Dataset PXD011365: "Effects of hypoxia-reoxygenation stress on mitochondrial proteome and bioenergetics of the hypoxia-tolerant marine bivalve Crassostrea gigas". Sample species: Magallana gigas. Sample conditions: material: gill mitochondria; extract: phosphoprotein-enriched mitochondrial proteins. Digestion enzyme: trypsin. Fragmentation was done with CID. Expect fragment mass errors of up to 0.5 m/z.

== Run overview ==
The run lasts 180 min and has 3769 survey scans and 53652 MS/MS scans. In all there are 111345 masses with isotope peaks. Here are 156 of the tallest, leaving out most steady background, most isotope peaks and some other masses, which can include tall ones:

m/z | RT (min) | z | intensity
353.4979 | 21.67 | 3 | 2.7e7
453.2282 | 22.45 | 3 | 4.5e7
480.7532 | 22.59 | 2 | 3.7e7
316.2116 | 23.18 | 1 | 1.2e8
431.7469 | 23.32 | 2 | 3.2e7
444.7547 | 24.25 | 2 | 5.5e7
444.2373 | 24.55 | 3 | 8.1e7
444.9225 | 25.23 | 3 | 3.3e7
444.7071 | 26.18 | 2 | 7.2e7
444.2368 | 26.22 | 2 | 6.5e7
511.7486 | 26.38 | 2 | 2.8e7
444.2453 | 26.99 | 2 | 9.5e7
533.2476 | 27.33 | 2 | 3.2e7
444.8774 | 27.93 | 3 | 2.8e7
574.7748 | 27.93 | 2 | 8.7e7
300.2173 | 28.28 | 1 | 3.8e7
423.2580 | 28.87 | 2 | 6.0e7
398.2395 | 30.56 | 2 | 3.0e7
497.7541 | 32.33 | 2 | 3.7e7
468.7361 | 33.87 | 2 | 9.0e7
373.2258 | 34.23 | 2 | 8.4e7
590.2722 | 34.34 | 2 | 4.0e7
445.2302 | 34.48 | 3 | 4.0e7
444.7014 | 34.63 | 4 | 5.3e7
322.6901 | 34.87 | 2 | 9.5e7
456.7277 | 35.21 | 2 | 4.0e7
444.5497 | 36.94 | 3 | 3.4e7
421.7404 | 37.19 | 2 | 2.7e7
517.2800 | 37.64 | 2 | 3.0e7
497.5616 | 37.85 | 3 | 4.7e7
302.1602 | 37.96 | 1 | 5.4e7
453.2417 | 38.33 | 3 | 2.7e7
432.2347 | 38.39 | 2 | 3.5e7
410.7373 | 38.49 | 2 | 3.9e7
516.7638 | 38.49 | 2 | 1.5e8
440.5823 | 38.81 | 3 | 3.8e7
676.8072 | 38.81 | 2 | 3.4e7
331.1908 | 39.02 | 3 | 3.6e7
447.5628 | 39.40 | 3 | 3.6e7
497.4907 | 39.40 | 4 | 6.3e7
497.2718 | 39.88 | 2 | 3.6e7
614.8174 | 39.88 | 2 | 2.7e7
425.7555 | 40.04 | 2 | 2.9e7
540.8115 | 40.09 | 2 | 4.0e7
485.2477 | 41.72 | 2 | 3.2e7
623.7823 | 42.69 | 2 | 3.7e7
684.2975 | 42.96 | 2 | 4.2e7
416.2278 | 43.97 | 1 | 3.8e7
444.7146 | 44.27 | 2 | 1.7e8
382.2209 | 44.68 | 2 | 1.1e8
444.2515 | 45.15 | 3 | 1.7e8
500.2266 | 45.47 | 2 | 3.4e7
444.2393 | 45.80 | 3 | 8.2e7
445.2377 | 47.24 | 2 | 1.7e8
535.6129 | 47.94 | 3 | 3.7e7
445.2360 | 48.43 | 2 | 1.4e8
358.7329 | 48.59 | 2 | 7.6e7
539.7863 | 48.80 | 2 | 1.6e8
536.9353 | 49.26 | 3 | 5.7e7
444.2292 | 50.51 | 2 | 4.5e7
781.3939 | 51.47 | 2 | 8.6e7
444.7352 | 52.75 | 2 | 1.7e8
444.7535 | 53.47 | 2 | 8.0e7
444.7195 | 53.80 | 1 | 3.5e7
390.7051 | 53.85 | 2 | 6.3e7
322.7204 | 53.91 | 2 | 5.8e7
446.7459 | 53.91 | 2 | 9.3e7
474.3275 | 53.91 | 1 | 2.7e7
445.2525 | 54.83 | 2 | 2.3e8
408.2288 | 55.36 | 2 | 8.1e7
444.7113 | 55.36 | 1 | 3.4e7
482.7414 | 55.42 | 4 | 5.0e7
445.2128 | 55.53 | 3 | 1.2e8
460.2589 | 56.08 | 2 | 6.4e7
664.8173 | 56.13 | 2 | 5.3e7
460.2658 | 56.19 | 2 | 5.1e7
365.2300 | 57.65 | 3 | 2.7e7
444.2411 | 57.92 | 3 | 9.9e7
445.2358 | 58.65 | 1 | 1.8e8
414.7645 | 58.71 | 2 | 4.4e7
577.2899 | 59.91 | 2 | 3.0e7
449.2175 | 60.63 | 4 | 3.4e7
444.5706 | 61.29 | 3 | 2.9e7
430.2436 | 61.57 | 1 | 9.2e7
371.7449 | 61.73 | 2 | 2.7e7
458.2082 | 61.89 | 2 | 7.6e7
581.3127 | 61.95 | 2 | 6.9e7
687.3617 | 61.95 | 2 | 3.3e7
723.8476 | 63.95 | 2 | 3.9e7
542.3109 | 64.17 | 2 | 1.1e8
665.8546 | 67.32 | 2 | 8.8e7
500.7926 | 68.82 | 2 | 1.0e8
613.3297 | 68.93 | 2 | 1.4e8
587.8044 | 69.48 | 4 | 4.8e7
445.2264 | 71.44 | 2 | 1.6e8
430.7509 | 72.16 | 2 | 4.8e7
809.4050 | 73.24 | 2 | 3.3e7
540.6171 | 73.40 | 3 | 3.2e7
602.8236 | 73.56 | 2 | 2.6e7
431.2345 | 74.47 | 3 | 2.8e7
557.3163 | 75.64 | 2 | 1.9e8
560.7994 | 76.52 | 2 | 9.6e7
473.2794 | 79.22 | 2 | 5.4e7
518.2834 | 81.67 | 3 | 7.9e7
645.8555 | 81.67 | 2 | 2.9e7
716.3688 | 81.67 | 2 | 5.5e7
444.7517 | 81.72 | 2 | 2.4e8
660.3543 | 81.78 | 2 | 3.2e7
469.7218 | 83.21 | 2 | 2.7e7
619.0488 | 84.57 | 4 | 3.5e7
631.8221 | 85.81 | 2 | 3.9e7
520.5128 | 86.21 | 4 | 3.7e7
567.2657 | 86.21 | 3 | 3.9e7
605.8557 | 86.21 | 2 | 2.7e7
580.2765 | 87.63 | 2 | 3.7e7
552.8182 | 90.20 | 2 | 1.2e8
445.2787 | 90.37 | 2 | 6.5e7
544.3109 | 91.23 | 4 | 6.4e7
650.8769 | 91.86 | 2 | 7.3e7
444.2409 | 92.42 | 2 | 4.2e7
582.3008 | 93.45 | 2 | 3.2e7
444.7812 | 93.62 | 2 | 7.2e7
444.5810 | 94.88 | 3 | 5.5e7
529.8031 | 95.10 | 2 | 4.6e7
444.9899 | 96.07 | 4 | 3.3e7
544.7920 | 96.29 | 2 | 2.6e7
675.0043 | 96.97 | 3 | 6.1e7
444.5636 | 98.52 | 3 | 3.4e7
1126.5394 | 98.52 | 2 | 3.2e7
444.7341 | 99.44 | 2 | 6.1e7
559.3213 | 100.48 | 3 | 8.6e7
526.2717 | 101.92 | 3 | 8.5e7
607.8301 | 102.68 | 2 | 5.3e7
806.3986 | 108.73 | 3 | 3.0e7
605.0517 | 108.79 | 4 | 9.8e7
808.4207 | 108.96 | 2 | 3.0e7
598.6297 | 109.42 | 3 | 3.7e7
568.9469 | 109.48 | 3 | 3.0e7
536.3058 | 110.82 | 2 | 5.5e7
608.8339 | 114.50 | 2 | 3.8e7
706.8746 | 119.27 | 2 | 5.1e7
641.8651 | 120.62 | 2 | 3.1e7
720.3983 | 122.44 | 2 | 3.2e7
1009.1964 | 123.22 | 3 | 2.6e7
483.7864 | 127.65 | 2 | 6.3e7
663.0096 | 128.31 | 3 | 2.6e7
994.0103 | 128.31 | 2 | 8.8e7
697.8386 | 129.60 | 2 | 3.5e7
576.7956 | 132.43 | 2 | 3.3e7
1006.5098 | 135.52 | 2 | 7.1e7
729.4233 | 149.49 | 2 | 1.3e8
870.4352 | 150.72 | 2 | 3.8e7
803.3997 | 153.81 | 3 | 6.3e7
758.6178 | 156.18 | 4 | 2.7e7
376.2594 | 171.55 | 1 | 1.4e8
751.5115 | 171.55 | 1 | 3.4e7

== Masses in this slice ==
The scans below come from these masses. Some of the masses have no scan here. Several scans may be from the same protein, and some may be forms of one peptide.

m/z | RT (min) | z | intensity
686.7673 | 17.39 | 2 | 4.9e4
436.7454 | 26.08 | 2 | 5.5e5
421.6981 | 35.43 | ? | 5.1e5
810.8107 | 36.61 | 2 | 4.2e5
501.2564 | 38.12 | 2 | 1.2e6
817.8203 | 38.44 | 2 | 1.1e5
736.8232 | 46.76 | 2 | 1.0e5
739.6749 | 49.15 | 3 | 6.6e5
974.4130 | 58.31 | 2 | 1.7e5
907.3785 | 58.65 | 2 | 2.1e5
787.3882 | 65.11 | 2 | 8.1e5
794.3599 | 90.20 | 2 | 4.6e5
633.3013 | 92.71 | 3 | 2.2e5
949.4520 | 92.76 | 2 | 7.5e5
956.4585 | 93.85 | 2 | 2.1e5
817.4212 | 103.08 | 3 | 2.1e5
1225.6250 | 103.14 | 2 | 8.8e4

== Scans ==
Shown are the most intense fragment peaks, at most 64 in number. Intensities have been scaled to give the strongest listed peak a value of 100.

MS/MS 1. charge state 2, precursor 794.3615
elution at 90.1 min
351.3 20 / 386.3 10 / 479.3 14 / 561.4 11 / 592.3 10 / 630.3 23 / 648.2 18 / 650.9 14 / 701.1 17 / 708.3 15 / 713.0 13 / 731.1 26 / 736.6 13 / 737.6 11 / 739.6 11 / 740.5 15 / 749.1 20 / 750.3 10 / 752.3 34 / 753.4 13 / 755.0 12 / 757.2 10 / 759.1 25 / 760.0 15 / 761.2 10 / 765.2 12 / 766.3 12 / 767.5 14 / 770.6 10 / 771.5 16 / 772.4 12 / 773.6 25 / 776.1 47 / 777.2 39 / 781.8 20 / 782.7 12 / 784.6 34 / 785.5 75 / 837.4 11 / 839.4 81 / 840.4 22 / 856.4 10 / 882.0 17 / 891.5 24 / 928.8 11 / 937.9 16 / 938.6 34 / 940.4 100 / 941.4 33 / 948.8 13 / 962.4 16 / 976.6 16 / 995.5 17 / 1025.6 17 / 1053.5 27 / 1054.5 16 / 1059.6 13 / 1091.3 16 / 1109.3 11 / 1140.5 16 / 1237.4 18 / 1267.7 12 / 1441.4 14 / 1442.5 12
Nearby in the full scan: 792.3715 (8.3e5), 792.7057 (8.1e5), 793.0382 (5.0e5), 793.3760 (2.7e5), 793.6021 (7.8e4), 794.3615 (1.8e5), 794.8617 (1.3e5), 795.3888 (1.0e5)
Peak identities:
- y(3) +GFK, 351.3
- y(4) +Q, 479.3
- y(5) +L, 592.3
- y(6) +C(cam), 752.3
- y(7) +S, 839.4
- y(8) +T, 940.4
- y(9) +L, 1053.5
- y(10) +S, 1140.5
- y(11)^2 +C(cam), 650.9
- y(12)^2 +D, 708.3
- y(13)^2 +T, 759.1
- b(6), 648.2
- b(10), 1109.3
- b(11) +Q, 1237.4
- b(13) +GF, 1441.4
- b(6)-H2O, 630.3
- prec-H2O^2, 785.5
- y(6)+i, 753.4
- y(7)+i, 840.4
- y(8)+i, 941.4
- y(9)+i, 1054.5
- b(13)+i, 1442.5
Call: ATDC(cam)SLTSC(cam)LQGFK, confident, 99%
Protein: Fibropellin-1 (A0A8W8JHD7, Magallana gigas)

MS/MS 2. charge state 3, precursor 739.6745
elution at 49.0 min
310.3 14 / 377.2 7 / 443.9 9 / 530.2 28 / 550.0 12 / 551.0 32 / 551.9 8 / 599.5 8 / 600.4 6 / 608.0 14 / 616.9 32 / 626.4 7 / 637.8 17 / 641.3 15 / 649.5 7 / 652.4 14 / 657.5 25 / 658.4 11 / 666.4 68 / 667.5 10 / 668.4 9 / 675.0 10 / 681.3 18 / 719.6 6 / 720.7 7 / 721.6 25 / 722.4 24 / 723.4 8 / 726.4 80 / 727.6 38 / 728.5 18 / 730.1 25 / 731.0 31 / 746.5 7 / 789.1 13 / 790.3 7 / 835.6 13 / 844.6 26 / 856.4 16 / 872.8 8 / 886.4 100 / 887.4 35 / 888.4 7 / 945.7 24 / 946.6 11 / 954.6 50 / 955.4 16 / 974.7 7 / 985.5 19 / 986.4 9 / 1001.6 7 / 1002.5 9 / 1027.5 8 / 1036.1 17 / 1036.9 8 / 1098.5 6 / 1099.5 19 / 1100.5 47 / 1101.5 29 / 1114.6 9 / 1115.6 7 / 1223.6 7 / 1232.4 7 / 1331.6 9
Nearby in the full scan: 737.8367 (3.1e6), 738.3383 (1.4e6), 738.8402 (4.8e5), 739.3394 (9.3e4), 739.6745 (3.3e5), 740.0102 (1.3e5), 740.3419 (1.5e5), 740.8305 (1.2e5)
Peak identities:
- y(2) +YK, 310.3
- y(4) +GY, 530.2
- y(6) +PV, 726.4
- y(7) +C(cam), 886.4
- y(7)^2, 443.9
- y(8) +V, 985.5
- y(9) +E, 1114.6
- y(10)^2 +C(cam), 637.8
- y(11)^2 +S, 681.3
- y(13)^2 +SQ, 789.1
- y(16)^2 +NEQ, 974.7
- b(5), 641.3
- b(7) +SQ, 856.4
- b(10) +SC(cam)E, 1232.4
- b(10)^2, 616.9
- b(11) +V, 1331.6
- b(11)^2, 666.4
- b(12)^2 +C(cam), 746.5
- b(14)^2 +PV, 844.6
- b(15)^2 +G, 872.8
- b(16)^2 +Y, 954.6
- b(17)^2 +Y, 1036.1
- b(10)-H2O^2, 608.0
- b(11)-H2O^2, 657.5
- b(14)-H2O^2, 835.6
- y(7)+i, 887.4
- y(8)+i, 986.4
- y(9)+i, 1115.6
Call: IRNEQSQSC(cam)EVC(cam)PVGYYK, confident, 99%
Protein: Fibropellin-1 (A0A8W8JHD7, Magallana gigas)

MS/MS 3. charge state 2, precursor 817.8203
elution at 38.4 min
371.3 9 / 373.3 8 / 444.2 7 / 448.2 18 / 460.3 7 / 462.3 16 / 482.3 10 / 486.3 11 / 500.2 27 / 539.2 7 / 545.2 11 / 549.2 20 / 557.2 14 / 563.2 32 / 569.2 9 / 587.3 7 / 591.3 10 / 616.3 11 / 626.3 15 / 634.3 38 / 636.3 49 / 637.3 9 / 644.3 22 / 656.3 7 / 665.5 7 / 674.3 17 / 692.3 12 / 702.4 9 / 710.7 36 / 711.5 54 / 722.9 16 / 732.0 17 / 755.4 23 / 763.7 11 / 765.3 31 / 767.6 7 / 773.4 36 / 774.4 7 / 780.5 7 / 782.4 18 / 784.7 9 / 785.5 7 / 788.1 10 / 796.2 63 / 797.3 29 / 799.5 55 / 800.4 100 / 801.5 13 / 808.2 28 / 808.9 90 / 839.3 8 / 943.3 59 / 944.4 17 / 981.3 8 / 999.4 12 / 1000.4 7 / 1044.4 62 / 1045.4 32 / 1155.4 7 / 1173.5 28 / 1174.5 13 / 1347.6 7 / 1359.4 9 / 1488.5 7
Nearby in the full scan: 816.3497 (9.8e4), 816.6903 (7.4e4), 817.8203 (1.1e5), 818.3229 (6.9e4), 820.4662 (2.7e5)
Peak identities:
- y(4), 462.3
- y(5) +S, 549.2
- y(6) +S, 636.3
- y(7) +C(cam), 796.2
- y(8) +F, 943.3
- y(9) +T, 1044.4
- y(10) +E, 1173.5
- y(10)^2, 587.3
- y(11) +C(pam), 1347.6
- y(12)^2 +D, 732.0
- y(13)^2 +T, 782.4
- b(5), 591.3
- b(6) +T, 692.3
- b(7) +F, 839.3
- b(8) +C(cam), 999.4
- b(12), 1359.4
- b(13) +E, 1488.5
- y(11)-H2O^2, 665.5
- y(12)-H2O^2, 722.9
- b(6)-H2O, 674.3
- b(8)-H2O, 981.3
- a(5), 563.2
- prec-H2O^2, 808.9
- y(6)+i, 637.3
- y(7)+i, 797.3
- y(8)+i, 944.4
- b(8)+i, 1000.4
- y(9)+i, 1045.4
- y(10)+i, 1174.5
Call: ATDC(pam)ETFC(cam)SSGEEK, fairly confident, 85%; else other, doubtful, 15%
Protein: Fibropellin-1 (A0A8W8JHD7, Magallana gigas)

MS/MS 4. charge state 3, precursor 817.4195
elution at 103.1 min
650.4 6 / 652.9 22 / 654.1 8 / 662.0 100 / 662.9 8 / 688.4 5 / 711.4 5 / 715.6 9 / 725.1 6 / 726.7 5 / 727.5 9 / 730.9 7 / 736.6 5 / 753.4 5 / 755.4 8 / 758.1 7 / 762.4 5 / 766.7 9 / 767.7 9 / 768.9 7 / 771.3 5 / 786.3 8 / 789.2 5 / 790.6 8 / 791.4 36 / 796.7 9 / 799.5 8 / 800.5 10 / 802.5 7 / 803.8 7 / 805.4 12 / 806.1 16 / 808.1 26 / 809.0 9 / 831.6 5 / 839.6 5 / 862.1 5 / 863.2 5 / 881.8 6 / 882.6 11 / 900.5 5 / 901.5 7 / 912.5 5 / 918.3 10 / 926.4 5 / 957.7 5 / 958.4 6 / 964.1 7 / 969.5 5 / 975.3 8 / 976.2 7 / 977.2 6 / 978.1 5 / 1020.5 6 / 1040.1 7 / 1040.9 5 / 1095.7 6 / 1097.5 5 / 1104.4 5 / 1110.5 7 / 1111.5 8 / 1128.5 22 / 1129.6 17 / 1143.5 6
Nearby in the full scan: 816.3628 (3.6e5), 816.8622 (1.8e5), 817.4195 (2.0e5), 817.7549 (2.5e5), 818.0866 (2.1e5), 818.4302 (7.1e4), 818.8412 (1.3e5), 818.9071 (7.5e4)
Peak identities:
- y(6), 755.4
- y(8) +TI, 969.5
- y(10) +GA, 1097.5
- y(12)^2 +PQ, 662.0
- y(14)^2 +PI, 766.7
- y(17)^2 +WTE, 975.3
- b(6), 688.4
- b(8) +TE, 918.3
- b(10) +PI, 1128.5
- y(12)-H2O^2, 652.9
- b(10)+i, 1129.6
Call: LTSVTWTEPIPQGATIQESTYK, fairly confident, 90%
Protein: Fibropellin-1 (A0A8W8JHD7, Magallana gigas)

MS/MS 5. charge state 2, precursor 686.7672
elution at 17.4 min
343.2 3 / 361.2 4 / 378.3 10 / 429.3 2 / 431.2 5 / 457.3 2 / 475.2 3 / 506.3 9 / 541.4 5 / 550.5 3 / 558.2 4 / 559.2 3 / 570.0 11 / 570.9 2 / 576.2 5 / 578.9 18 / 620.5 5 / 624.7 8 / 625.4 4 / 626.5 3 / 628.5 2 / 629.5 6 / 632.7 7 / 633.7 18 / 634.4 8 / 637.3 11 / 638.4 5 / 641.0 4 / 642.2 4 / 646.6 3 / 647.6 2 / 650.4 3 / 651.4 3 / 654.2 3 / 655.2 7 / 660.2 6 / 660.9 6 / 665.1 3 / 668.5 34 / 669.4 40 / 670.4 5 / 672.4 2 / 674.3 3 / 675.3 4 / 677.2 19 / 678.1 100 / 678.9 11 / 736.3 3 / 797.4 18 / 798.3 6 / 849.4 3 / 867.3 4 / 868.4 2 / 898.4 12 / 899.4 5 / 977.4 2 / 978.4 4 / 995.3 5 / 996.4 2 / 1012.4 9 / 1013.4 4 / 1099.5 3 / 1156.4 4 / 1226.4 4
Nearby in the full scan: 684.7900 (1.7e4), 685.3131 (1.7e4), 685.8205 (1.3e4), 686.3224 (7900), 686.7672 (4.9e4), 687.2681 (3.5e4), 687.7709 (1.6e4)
Peak identities:
- y(3) +C(cam)AK, 378.3
- y(4) +Q, 506.3
- y(5) +M, 637.3
- y(6) +C(cam), 797.4
- y(7) +T, 898.4
- y(8) +N, 1012.4
- y(9) +S, 1099.5
- y(10) +G, 1156.4
- y(10)^2, 578.9
- b(5), 475.2
- b(6) +T, 576.2
- b(7) +C(cam), 736.3
- b(8) +M, 867.3
- b(11) +QC(cam)A, 1226.4
- y(10)-H2O^2, 570.0
- b(4)-H2O, 343.2
- b(5)-H2O, 457.3
- b(6)-H2O, 558.2
- b(8)-H2O, 849.4
- b(9)-H2O, 977.4
- b(9)-NH3, 978.4
- prec-H2O^2, 678.1
- y(5)+i, 638.4
- y(6)+i, 798.3
- b(8)+i, 868.4
- y(7)+i, 899.4
- y(8)+i, 1013.4
Call: DTGSNTC(cam)MQC(cam)AK, confident, 99%
Protein: Fibropellin-1 (A0A8W8JHD7, Magallana gigas)

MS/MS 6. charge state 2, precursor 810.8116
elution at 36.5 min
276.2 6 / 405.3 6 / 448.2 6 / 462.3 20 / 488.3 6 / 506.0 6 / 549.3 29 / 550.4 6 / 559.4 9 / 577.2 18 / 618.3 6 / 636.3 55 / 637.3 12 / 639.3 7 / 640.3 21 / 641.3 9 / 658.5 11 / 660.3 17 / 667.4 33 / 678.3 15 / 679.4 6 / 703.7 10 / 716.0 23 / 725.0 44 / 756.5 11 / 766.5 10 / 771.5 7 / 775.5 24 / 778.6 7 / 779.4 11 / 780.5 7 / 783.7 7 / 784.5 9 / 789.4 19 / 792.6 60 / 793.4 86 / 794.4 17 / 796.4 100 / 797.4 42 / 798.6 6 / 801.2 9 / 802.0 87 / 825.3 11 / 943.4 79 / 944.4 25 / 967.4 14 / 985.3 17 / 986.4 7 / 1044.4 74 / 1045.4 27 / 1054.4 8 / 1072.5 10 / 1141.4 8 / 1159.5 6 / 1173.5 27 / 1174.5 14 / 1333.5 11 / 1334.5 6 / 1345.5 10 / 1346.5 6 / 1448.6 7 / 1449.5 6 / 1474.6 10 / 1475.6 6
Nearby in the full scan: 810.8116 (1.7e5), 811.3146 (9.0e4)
Compared with scan 3, the neutral mass is about 14.02 Da lighter. Recurring here: scan 3's y(4), y(5), y(6), y(7), y(8), y(9) and y(10). Moved by the same mass: scan 3's b(5) to 577.2, b(6) to 678.3, b(7) to 825.3, b(8) to 985.3, b(12) to 1345.5.
Peak identities:
- y(2) +EK, 276.2
- y(3) +E, 405.3
- y(4) +G, 462.3
- y(5) +S, 549.3
- y(6) +S, 636.3
- y(7) +C(cam), 796.4
- y(8) +F, 943.4
- y(9) +T, 1044.4
- y(10) +E, 1173.5
- y(11) +C(cam), 1333.5
- y(11)^2, 667.4
- y(12) +D, 1448.6
- y(12)^2, 725.0
- y(13)^2 +T, 775.5
- b(4), 448.2
- b(5) +E, 577.2
- b(6) +T, 678.3
- b(7) +F, 825.3
- b(8) +C(cam), 985.3
- b(9) +S, 1072.5
- b(10) +S, 1159.5
- b(12) +GE, 1345.5
- b(13) +E, 1474.6
- y(6)-H2O, 618.3
- y(7)-NH3, 779.4
- y(11)-H2O^2, 658.5
- y(12)-H2O^2, 716.0
- y(13)-H2O^2, 766.5
- b(5)-H2O, 559.4
- b(6)-H2O, 660.3
- b(8)-H2O, 967.4
- b(9)-H2O, 1054.4
- b(10)-H2O, 1141.4
- prec-H2O^2, 802.0
- y(5)+i, 550.4
- y(6)+i, 637.3
- b(6)+i, 679.4
- y(7)-NH3+i, 780.5
- y(7)+i, 797.4
- y(8)+i, 944.4
- b(8)+i, 986.4
- y(9)+i, 1045.4
- y(10)+i, 1174.5
- y(11)+i, 1334.5
- b(12)+i, 1346.5
- y(12)+i, 1449.5
- b(13)+i, 1475.6
Call: ATDC(cam)ETFC(cam)SSGEEK, confident, 99%
Protein: Fibropellin-1 (A0A8W8JHD7, Magallana gigas)

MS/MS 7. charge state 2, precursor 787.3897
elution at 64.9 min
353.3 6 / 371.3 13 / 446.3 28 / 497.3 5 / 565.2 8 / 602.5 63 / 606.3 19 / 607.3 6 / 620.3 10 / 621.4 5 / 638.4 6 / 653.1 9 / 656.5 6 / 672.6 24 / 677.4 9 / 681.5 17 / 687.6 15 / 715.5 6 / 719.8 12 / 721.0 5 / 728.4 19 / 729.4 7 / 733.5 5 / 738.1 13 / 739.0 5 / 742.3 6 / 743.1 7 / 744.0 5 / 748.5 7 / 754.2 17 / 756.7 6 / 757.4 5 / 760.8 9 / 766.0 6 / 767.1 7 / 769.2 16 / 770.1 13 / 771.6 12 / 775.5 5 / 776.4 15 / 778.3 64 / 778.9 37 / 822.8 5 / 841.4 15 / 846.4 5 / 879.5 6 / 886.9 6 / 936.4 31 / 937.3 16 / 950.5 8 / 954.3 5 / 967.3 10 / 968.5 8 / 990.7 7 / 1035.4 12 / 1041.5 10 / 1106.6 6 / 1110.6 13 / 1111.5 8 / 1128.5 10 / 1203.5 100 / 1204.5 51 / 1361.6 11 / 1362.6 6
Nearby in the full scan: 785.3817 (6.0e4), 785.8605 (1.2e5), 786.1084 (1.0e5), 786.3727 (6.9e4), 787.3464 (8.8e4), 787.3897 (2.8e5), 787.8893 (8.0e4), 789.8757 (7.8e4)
Peak identities:
- y(4), 446.3
- y(5) +C(cam), 606.3
- y(6) +A, 677.4
- y(7) +V, 776.4
- y(8) +C(cam), 936.4
- y(9) +V, 1035.4
- y(10) +A, 1106.6
- y(11) +P, 1203.5
- y(11)^2, 602.5
- y(12)^2 +T, 653.1
- y(13) +G, 1361.6
- y(13)^2, 681.5
- y(14)^2 +L, 738.1
- b(4), 371.3
- b(7) +PAV, 638.4
- b(10) +C(cam)VA, 968.5
- b(11) +C(cam), 1128.5
- b(4)-H2O, 353.3
- b(7)-H2O, 620.3
- b(9)-H2O, 879.5
- b(10)-H2O, 950.5
- b(11)-H2O, 1110.6
- prec-H2O^2, 778.3
- y(5)+i, 607.3
- y(8)+i, 937.3
- b(11)-H2O+i, 1111.5
- y(11)+i, 1204.5
- y(13)+i, 1362.6
Call: VLGTPAVC(cam)VAC(cam)PSDK, confident, 99%
Protein: Fibropellin-1 (A0A8W8JHD7, Magallana gigas)

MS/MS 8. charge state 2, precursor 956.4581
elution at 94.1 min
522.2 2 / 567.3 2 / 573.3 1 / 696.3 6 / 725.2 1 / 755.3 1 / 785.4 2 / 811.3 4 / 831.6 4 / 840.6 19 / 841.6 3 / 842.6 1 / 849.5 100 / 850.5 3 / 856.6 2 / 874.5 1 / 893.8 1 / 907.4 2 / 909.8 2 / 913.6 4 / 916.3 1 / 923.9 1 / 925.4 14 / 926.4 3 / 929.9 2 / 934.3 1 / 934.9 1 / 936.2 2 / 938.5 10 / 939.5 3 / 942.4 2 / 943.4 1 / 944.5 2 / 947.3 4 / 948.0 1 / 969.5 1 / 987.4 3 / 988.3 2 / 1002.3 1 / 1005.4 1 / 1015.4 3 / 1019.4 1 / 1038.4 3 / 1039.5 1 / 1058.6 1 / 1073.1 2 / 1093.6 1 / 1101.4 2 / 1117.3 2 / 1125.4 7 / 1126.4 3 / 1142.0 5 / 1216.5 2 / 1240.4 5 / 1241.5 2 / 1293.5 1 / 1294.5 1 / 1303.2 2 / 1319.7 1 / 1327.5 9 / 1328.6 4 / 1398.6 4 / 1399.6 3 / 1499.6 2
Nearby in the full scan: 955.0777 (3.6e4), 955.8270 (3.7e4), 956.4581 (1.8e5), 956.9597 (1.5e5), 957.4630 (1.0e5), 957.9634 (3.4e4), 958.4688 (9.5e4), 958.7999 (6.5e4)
Peak identities:
- y(4), 522.2
- y(5) +C(pam), 696.3
- y(6) +D, 811.3
- y(7) +N, 925.4
- y(8) +I, 1038.4
- y(9) +S, 1125.4
- y(10) +D, 1240.4
- y(11) +S, 1327.5
- y(12) +A, 1398.6
- y(13) +T, 1499.6
- y(15)^2 +PT, 849.5
- b(10), 987.4
- b(12) +ND, 1216.5
- y(15)-H2O^2, 840.6
- b(6)-H2O, 567.3
- prec-H2O^2, 947.3
- y(7)+i, 926.4
- b(10)+i, 988.3
- y(8)+i, 1039.5
- y(9)+i, 1126.4
- y(10)+i, 1241.5
- y(11)+i, 1328.6
- y(12)+i, 1399.6
Call: LTPTTASDSINDC(pam)SIFR, leaning, 70%; else other, doubtful, 30%
Protein: Fibropellin-1 (A0A8W8JHD7, Magallana gigas), if the peptide is right

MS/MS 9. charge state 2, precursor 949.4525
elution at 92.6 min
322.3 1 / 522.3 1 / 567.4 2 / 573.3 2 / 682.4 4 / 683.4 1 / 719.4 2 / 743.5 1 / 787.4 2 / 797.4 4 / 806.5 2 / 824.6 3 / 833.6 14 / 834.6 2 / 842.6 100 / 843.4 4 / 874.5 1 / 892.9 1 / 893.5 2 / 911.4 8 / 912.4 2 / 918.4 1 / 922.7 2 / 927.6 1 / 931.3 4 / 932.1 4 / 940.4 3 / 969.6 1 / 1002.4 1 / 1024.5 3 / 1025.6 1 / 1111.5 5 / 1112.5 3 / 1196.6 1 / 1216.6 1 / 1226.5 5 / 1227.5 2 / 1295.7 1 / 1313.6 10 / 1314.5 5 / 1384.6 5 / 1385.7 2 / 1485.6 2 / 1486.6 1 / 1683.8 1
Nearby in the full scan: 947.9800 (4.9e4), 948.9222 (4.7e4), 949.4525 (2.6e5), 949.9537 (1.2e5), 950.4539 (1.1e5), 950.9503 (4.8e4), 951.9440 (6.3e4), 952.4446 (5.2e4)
Peak identities:
- y(4), 522.3
- y(5) +C(cam), 682.4
- y(6) +D, 797.4
- y(7) +N, 911.4
- y(8) +I, 1024.5
- y(9) +S, 1111.5
- y(10) +D, 1226.5
- y(11) +S, 1313.6
- y(12) +A, 1384.6
- y(15)^2 +PTT, 842.6
- b(8), 787.4
- y(15)-H2O^2, 833.6
- b(6)-H2O, 567.4
- prec-H2O^2, 940.4
- y(5)+i, 683.4
- y(7)+i, 912.4
- y(8)+i, 1025.6
- y(9)+i, 1112.5
- y(10)+i, 1227.5
- y(11)+i, 1314.5
- y(12)+i, 1385.7
Call: LTPTTASDSINDC(cam)SIFR, confident, 99%
Protein: Fibropellin-1 (A0A8W8JHD7, Magallana gigas)

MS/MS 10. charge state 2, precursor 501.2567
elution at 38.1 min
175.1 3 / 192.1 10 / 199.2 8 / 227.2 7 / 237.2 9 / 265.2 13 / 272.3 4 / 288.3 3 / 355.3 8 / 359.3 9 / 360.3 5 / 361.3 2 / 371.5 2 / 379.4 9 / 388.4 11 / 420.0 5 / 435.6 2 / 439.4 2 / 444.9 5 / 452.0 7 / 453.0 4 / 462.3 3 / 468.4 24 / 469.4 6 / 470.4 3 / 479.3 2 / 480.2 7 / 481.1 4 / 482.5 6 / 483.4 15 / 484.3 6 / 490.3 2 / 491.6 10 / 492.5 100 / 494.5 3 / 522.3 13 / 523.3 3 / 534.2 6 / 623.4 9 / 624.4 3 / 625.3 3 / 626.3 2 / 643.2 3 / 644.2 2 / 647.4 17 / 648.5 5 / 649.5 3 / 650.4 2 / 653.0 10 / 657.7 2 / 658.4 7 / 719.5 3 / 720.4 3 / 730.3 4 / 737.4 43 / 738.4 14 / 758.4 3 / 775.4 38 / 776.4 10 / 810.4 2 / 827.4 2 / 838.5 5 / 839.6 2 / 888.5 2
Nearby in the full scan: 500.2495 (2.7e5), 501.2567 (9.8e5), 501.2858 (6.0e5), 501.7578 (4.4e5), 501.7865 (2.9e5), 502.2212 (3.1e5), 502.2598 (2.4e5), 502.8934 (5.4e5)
Peak identities:
- y(1) +R, 175.1
- y(2) +I, 288.3
- y(3) +A, 359.3
- y(4) +Y, 522.3
- y(5) +T, 623.4
- y(6) +N, 737.4
- y(7) +T, 838.5
- b(2) +YT, 265.2
- b(4) +NT, 480.2
- b(5) +Y, 643.2
- b(7) +AI, 827.4
- y(6)-H2O, 719.5
- b(4)-H2O, 462.3
- b(7)-NH3, 810.4
- a(2), 237.2
- prec-H2O^2, 492.5
- y(4)+i, 523.3
- y(5)+i, 624.4
- b(5)+i, 644.2
- y(6)+i, 738.4
- y(7)+i, 839.6
Call: YTNTYAIR, confident, 99%
Protein: Fibropellin-1 (A0A8W8JHD7, Magallana gigas)

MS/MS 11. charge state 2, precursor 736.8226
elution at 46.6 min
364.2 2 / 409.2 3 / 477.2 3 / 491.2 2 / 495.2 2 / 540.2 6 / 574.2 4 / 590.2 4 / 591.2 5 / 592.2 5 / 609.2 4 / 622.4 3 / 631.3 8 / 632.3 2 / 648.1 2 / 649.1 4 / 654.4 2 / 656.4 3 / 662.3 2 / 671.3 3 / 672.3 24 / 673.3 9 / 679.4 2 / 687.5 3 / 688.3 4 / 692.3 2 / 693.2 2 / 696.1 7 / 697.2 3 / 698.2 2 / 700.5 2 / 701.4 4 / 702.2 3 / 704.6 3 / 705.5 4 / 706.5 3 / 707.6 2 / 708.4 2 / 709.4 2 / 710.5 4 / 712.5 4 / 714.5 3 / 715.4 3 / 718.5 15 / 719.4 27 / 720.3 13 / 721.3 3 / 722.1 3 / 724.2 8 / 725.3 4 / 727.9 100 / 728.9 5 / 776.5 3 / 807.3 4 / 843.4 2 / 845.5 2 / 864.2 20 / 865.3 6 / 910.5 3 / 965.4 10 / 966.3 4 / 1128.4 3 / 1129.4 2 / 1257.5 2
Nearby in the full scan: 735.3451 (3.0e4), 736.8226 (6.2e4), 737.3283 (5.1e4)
Peak identities:
- y(3) +M(ox)DK, 409.2
- y(4) +M, 540.2
- y(7) +APV, 807.3
- y(8) +G, 864.2
- y(9) +T, 965.4
- y(10) +Y, 1128.4
- y(11) +E, 1257.5
- b(5), 609.2
- b(4)-NH3, 491.2
- b(5)-H2O, 591.2
- b(5)-NH3, 592.2
- b(6)-NH3, 649.1
- prec-H2O^2, 727.9
- y(8)+i, 865.3
- y(9)+i, 966.3
- y(10)+i, 1129.4
Call: QSEYTGAPVMM(ox)DK, leaning, 80%; else QSEYTGAPVM(ox)MDK, doubtful, 20%
The peaks do not settle the modification site.
Protein: Fibropellin-1 (A0A8W8JHD7, Magallana gigas)

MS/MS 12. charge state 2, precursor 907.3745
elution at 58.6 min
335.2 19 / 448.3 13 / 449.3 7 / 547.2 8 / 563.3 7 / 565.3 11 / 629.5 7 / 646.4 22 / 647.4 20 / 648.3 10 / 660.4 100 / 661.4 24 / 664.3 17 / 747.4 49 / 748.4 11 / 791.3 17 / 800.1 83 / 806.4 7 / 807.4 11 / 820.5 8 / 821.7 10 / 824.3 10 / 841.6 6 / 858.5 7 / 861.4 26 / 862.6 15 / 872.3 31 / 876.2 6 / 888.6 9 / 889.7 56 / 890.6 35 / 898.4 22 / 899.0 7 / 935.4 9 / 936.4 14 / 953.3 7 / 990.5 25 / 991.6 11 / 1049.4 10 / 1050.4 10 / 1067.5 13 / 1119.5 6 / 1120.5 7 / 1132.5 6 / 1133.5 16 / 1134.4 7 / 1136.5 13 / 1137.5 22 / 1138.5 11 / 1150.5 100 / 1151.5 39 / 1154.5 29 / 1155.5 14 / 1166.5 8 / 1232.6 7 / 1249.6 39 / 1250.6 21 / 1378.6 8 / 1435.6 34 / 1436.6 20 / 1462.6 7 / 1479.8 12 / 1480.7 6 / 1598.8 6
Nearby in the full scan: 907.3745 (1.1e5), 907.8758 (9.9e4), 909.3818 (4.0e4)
Peak identities:
- y(2) +C(cam)R, 335.2
- y(3) +I, 448.3
- y(4) +D, 563.3
- y(5) +P, 660.4
- y(6) +S, 747.4
- y(7) +N, 861.4
- y(8) +E, 990.5
- y(9) +C(cam), 1150.5
- y(10) +V, 1249.6
- y(11) +E, 1378.6
- y(12) +G, 1435.6
- y(13) +Y, 1598.8
- y(13)^2, 800.1
- b(5), 565.3
- b(6) +V, 664.3
- b(7) +C(cam), 824.3
- b(8) +E, 953.3
- b(9) +N, 1067.5
- b(10) +S, 1154.5
- b(13) +PDI, 1479.8
- y(9)-H2O, 1132.5
- y(9)-NH3, 1133.5
- y(10)-NH3, 1232.6
- y(14)-H2O^2, 841.6
- b(5)-H2O, 547.2
- b(6)-H2O, 646.4
- b(7)-H2O, 806.4
- b(7)-NH3, 807.4
- b(8)-H2O, 935.4
- b(8)-NH3, 936.4
- b(9)-H2O, 1049.4
- b(9)-NH3, 1050.4
- b(10)-H2O, 1136.5
- b(10)-NH3, 1137.5
- b(13)-NH3, 1462.6
- prec-H2O^2, 898.4
- y(5)+i, 661.4
- y(6)+i, 748.4
- y(7)+i, 862.6
- y(8)+i, 991.6
- y(9)-NH3+i, 1134.4
- b(10)-NH3+i, 1138.5
- y(9)+i, 1151.5
- b(10)+i, 1155.5
- y(10)+i, 1250.6
- y(12)+i, 1436.6
- b(13)+i, 1480.7
Call: NTYGEVC(cam)ENSPDIC(cam)R, confident, 99%
Protein: Fibropellin-1 (A0A8W8JHD7, Magallana gigas)

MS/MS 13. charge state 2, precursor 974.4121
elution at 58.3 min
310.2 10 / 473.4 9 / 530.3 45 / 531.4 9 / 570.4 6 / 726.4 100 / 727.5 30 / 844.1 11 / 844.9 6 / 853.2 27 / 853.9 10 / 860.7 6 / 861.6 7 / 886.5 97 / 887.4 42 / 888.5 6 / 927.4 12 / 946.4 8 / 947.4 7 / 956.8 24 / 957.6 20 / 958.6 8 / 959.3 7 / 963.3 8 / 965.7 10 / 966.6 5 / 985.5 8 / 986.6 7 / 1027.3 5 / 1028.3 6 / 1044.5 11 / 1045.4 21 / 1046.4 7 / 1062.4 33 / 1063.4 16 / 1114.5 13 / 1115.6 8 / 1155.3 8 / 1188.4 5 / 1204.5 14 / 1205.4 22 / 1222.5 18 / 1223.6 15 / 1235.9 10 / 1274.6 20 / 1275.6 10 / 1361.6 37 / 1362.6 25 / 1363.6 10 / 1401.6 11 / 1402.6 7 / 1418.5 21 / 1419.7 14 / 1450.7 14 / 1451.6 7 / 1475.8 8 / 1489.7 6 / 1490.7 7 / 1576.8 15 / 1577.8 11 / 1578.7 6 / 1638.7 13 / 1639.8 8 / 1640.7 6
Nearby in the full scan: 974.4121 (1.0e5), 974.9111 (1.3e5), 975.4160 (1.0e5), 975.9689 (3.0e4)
Against scan 2, this peptide measures about 269.19 Da lighter. The peaks in common include that scan's y(2), y(4), y(6), y(7), y(8) and y(9). Shifted by that mass: that scan's b(10) to 963.3 (b(8) here), b(11) to 1062.4 (b(9) here).
Peak identities:
- y(2) +YK, 310.2
- y(3) +Y, 473.4
- y(4) +G, 530.3
- y(6) +PV, 726.4
- y(7) +C(cam), 886.5
- y(8) +V, 985.5
- y(9) +E, 1114.5
- y(10) +C(cam), 1274.6
- y(11) +S, 1361.6
- y(12) +Q, 1489.7
- y(13) +S, 1576.8
- b(8), 963.3
- b(9) +V, 1062.4
- b(10) +C(cam), 1222.5
- b(12) +PV, 1418.5
- b(13) +G, 1475.8
- b(14) +Y, 1638.7
- y(14)-H2O^2, 844.1
- b(5)-NH3, 570.4
- b(8)-NH3, 946.4
- b(9)-NH3, 1045.4
- b(10)-H2O, 1204.5
- b(10)-NH3, 1205.4
- b(12)-NH3, 1401.6
- prec-H2O^2, 965.7
- y(4)+i, 531.4
- y(6)+i, 727.5
- y(7)+i, 887.4
- b(9)-NH3+i, 1046.4
- b(9)+i, 1063.4
- y(9)+i, 1115.6
- b(10)+i, 1223.6
- y(10)+i, 1275.6
- y(11)+i, 1362.6
- b(12)-NH3+i, 1402.6
- b(12)+i, 1419.7
- y(12)+i, 1490.7
- y(13)+i, 1577.8
- b(14)+i, 1639.8
Call: NEQSQSC(cam)EVC(cam)PVGYYK, confident, 99%
Protein: Fibropellin-1 (A0A8W8JHD7, Magallana gigas)

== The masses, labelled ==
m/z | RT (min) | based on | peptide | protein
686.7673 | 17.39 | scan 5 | DTGSNTC(cam)MQC(cam)AK | Fibropellin-1 (A0A8W8JHD7)
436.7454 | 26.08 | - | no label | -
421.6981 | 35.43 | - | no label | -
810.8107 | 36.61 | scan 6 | ATDC(cam)ETFC(cam)SSGEEK | Fibropellin-1 (A0A8W8JHD7)
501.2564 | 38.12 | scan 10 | YTNTYAIR | Fibropellin-1 (A0A8W8JHD7)
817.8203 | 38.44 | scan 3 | ATDC(pam)ETFC(cam)SSGEEK | Fibropellin-1 (A0A8W8JHD7)
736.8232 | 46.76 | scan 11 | QSEYTGAPVMM(ox)DK (site uncertain) | Fibropellin-1 (A0A8W8JHD7)
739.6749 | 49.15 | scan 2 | IRNEQSQSC(cam)EVC(cam)PVGYYK | Fibropellin-1 (A0A8W8JHD7)
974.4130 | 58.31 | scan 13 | NEQSQSC(cam)EVC(cam)PVGYYK | Fibropellin-1 (A0A8W8JHD7)
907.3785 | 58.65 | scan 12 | NTYGEVC(cam)ENSPDIC(cam)R | Fibropellin-1 (A0A8W8JHD7)
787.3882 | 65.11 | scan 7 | VLGTPAVC(cam)VAC(cam)PSDK | Fibropellin-1 (A0A8W8JHD7)
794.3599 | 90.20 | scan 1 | ATDC(cam)SLTSC(cam)LQGFK | Fibropellin-1 (A0A8W8JHD7)
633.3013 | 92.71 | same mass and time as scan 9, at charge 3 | LTPTTASDSINDC(cam)SIFR | Fibropellin-1 (A0A8W8JHD7)
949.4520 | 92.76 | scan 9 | LTPTTASDSINDC(cam)SIFR | Fibropellin-1 (A0A8W8JHD7)
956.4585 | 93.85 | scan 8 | LTPTTASDSINDC(pam)SIFR (uncertain) | Fibropellin-1 (A0A8W8JHD7), if the peptide is right
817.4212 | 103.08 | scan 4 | LTSVTWTEPIPQGATIQESTYK | Fibropellin-1 (A0A8W8JHD7)
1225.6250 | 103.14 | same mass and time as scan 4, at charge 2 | LTSVTWTEPIPQGATIQESTYK | Fibropellin-1 (A0A8W8JHD7)

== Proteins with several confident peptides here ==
- Scans 1, 2, 3, 4, 5, 6, 7, 9, 10, 11, 12 and 13: 11 peptides of Fibropellin-1 (A0A8W8JHD7, Magallana gigas). These scans cover residues 2341-2355, 2714-2735, 2745-2752, 3124-3138, 3148-3161, 3253-3269, 3329-3346, 3428-3441, 3497-3508 and 3989-4001 of its 4053 residues. Scan 8 may belong here too.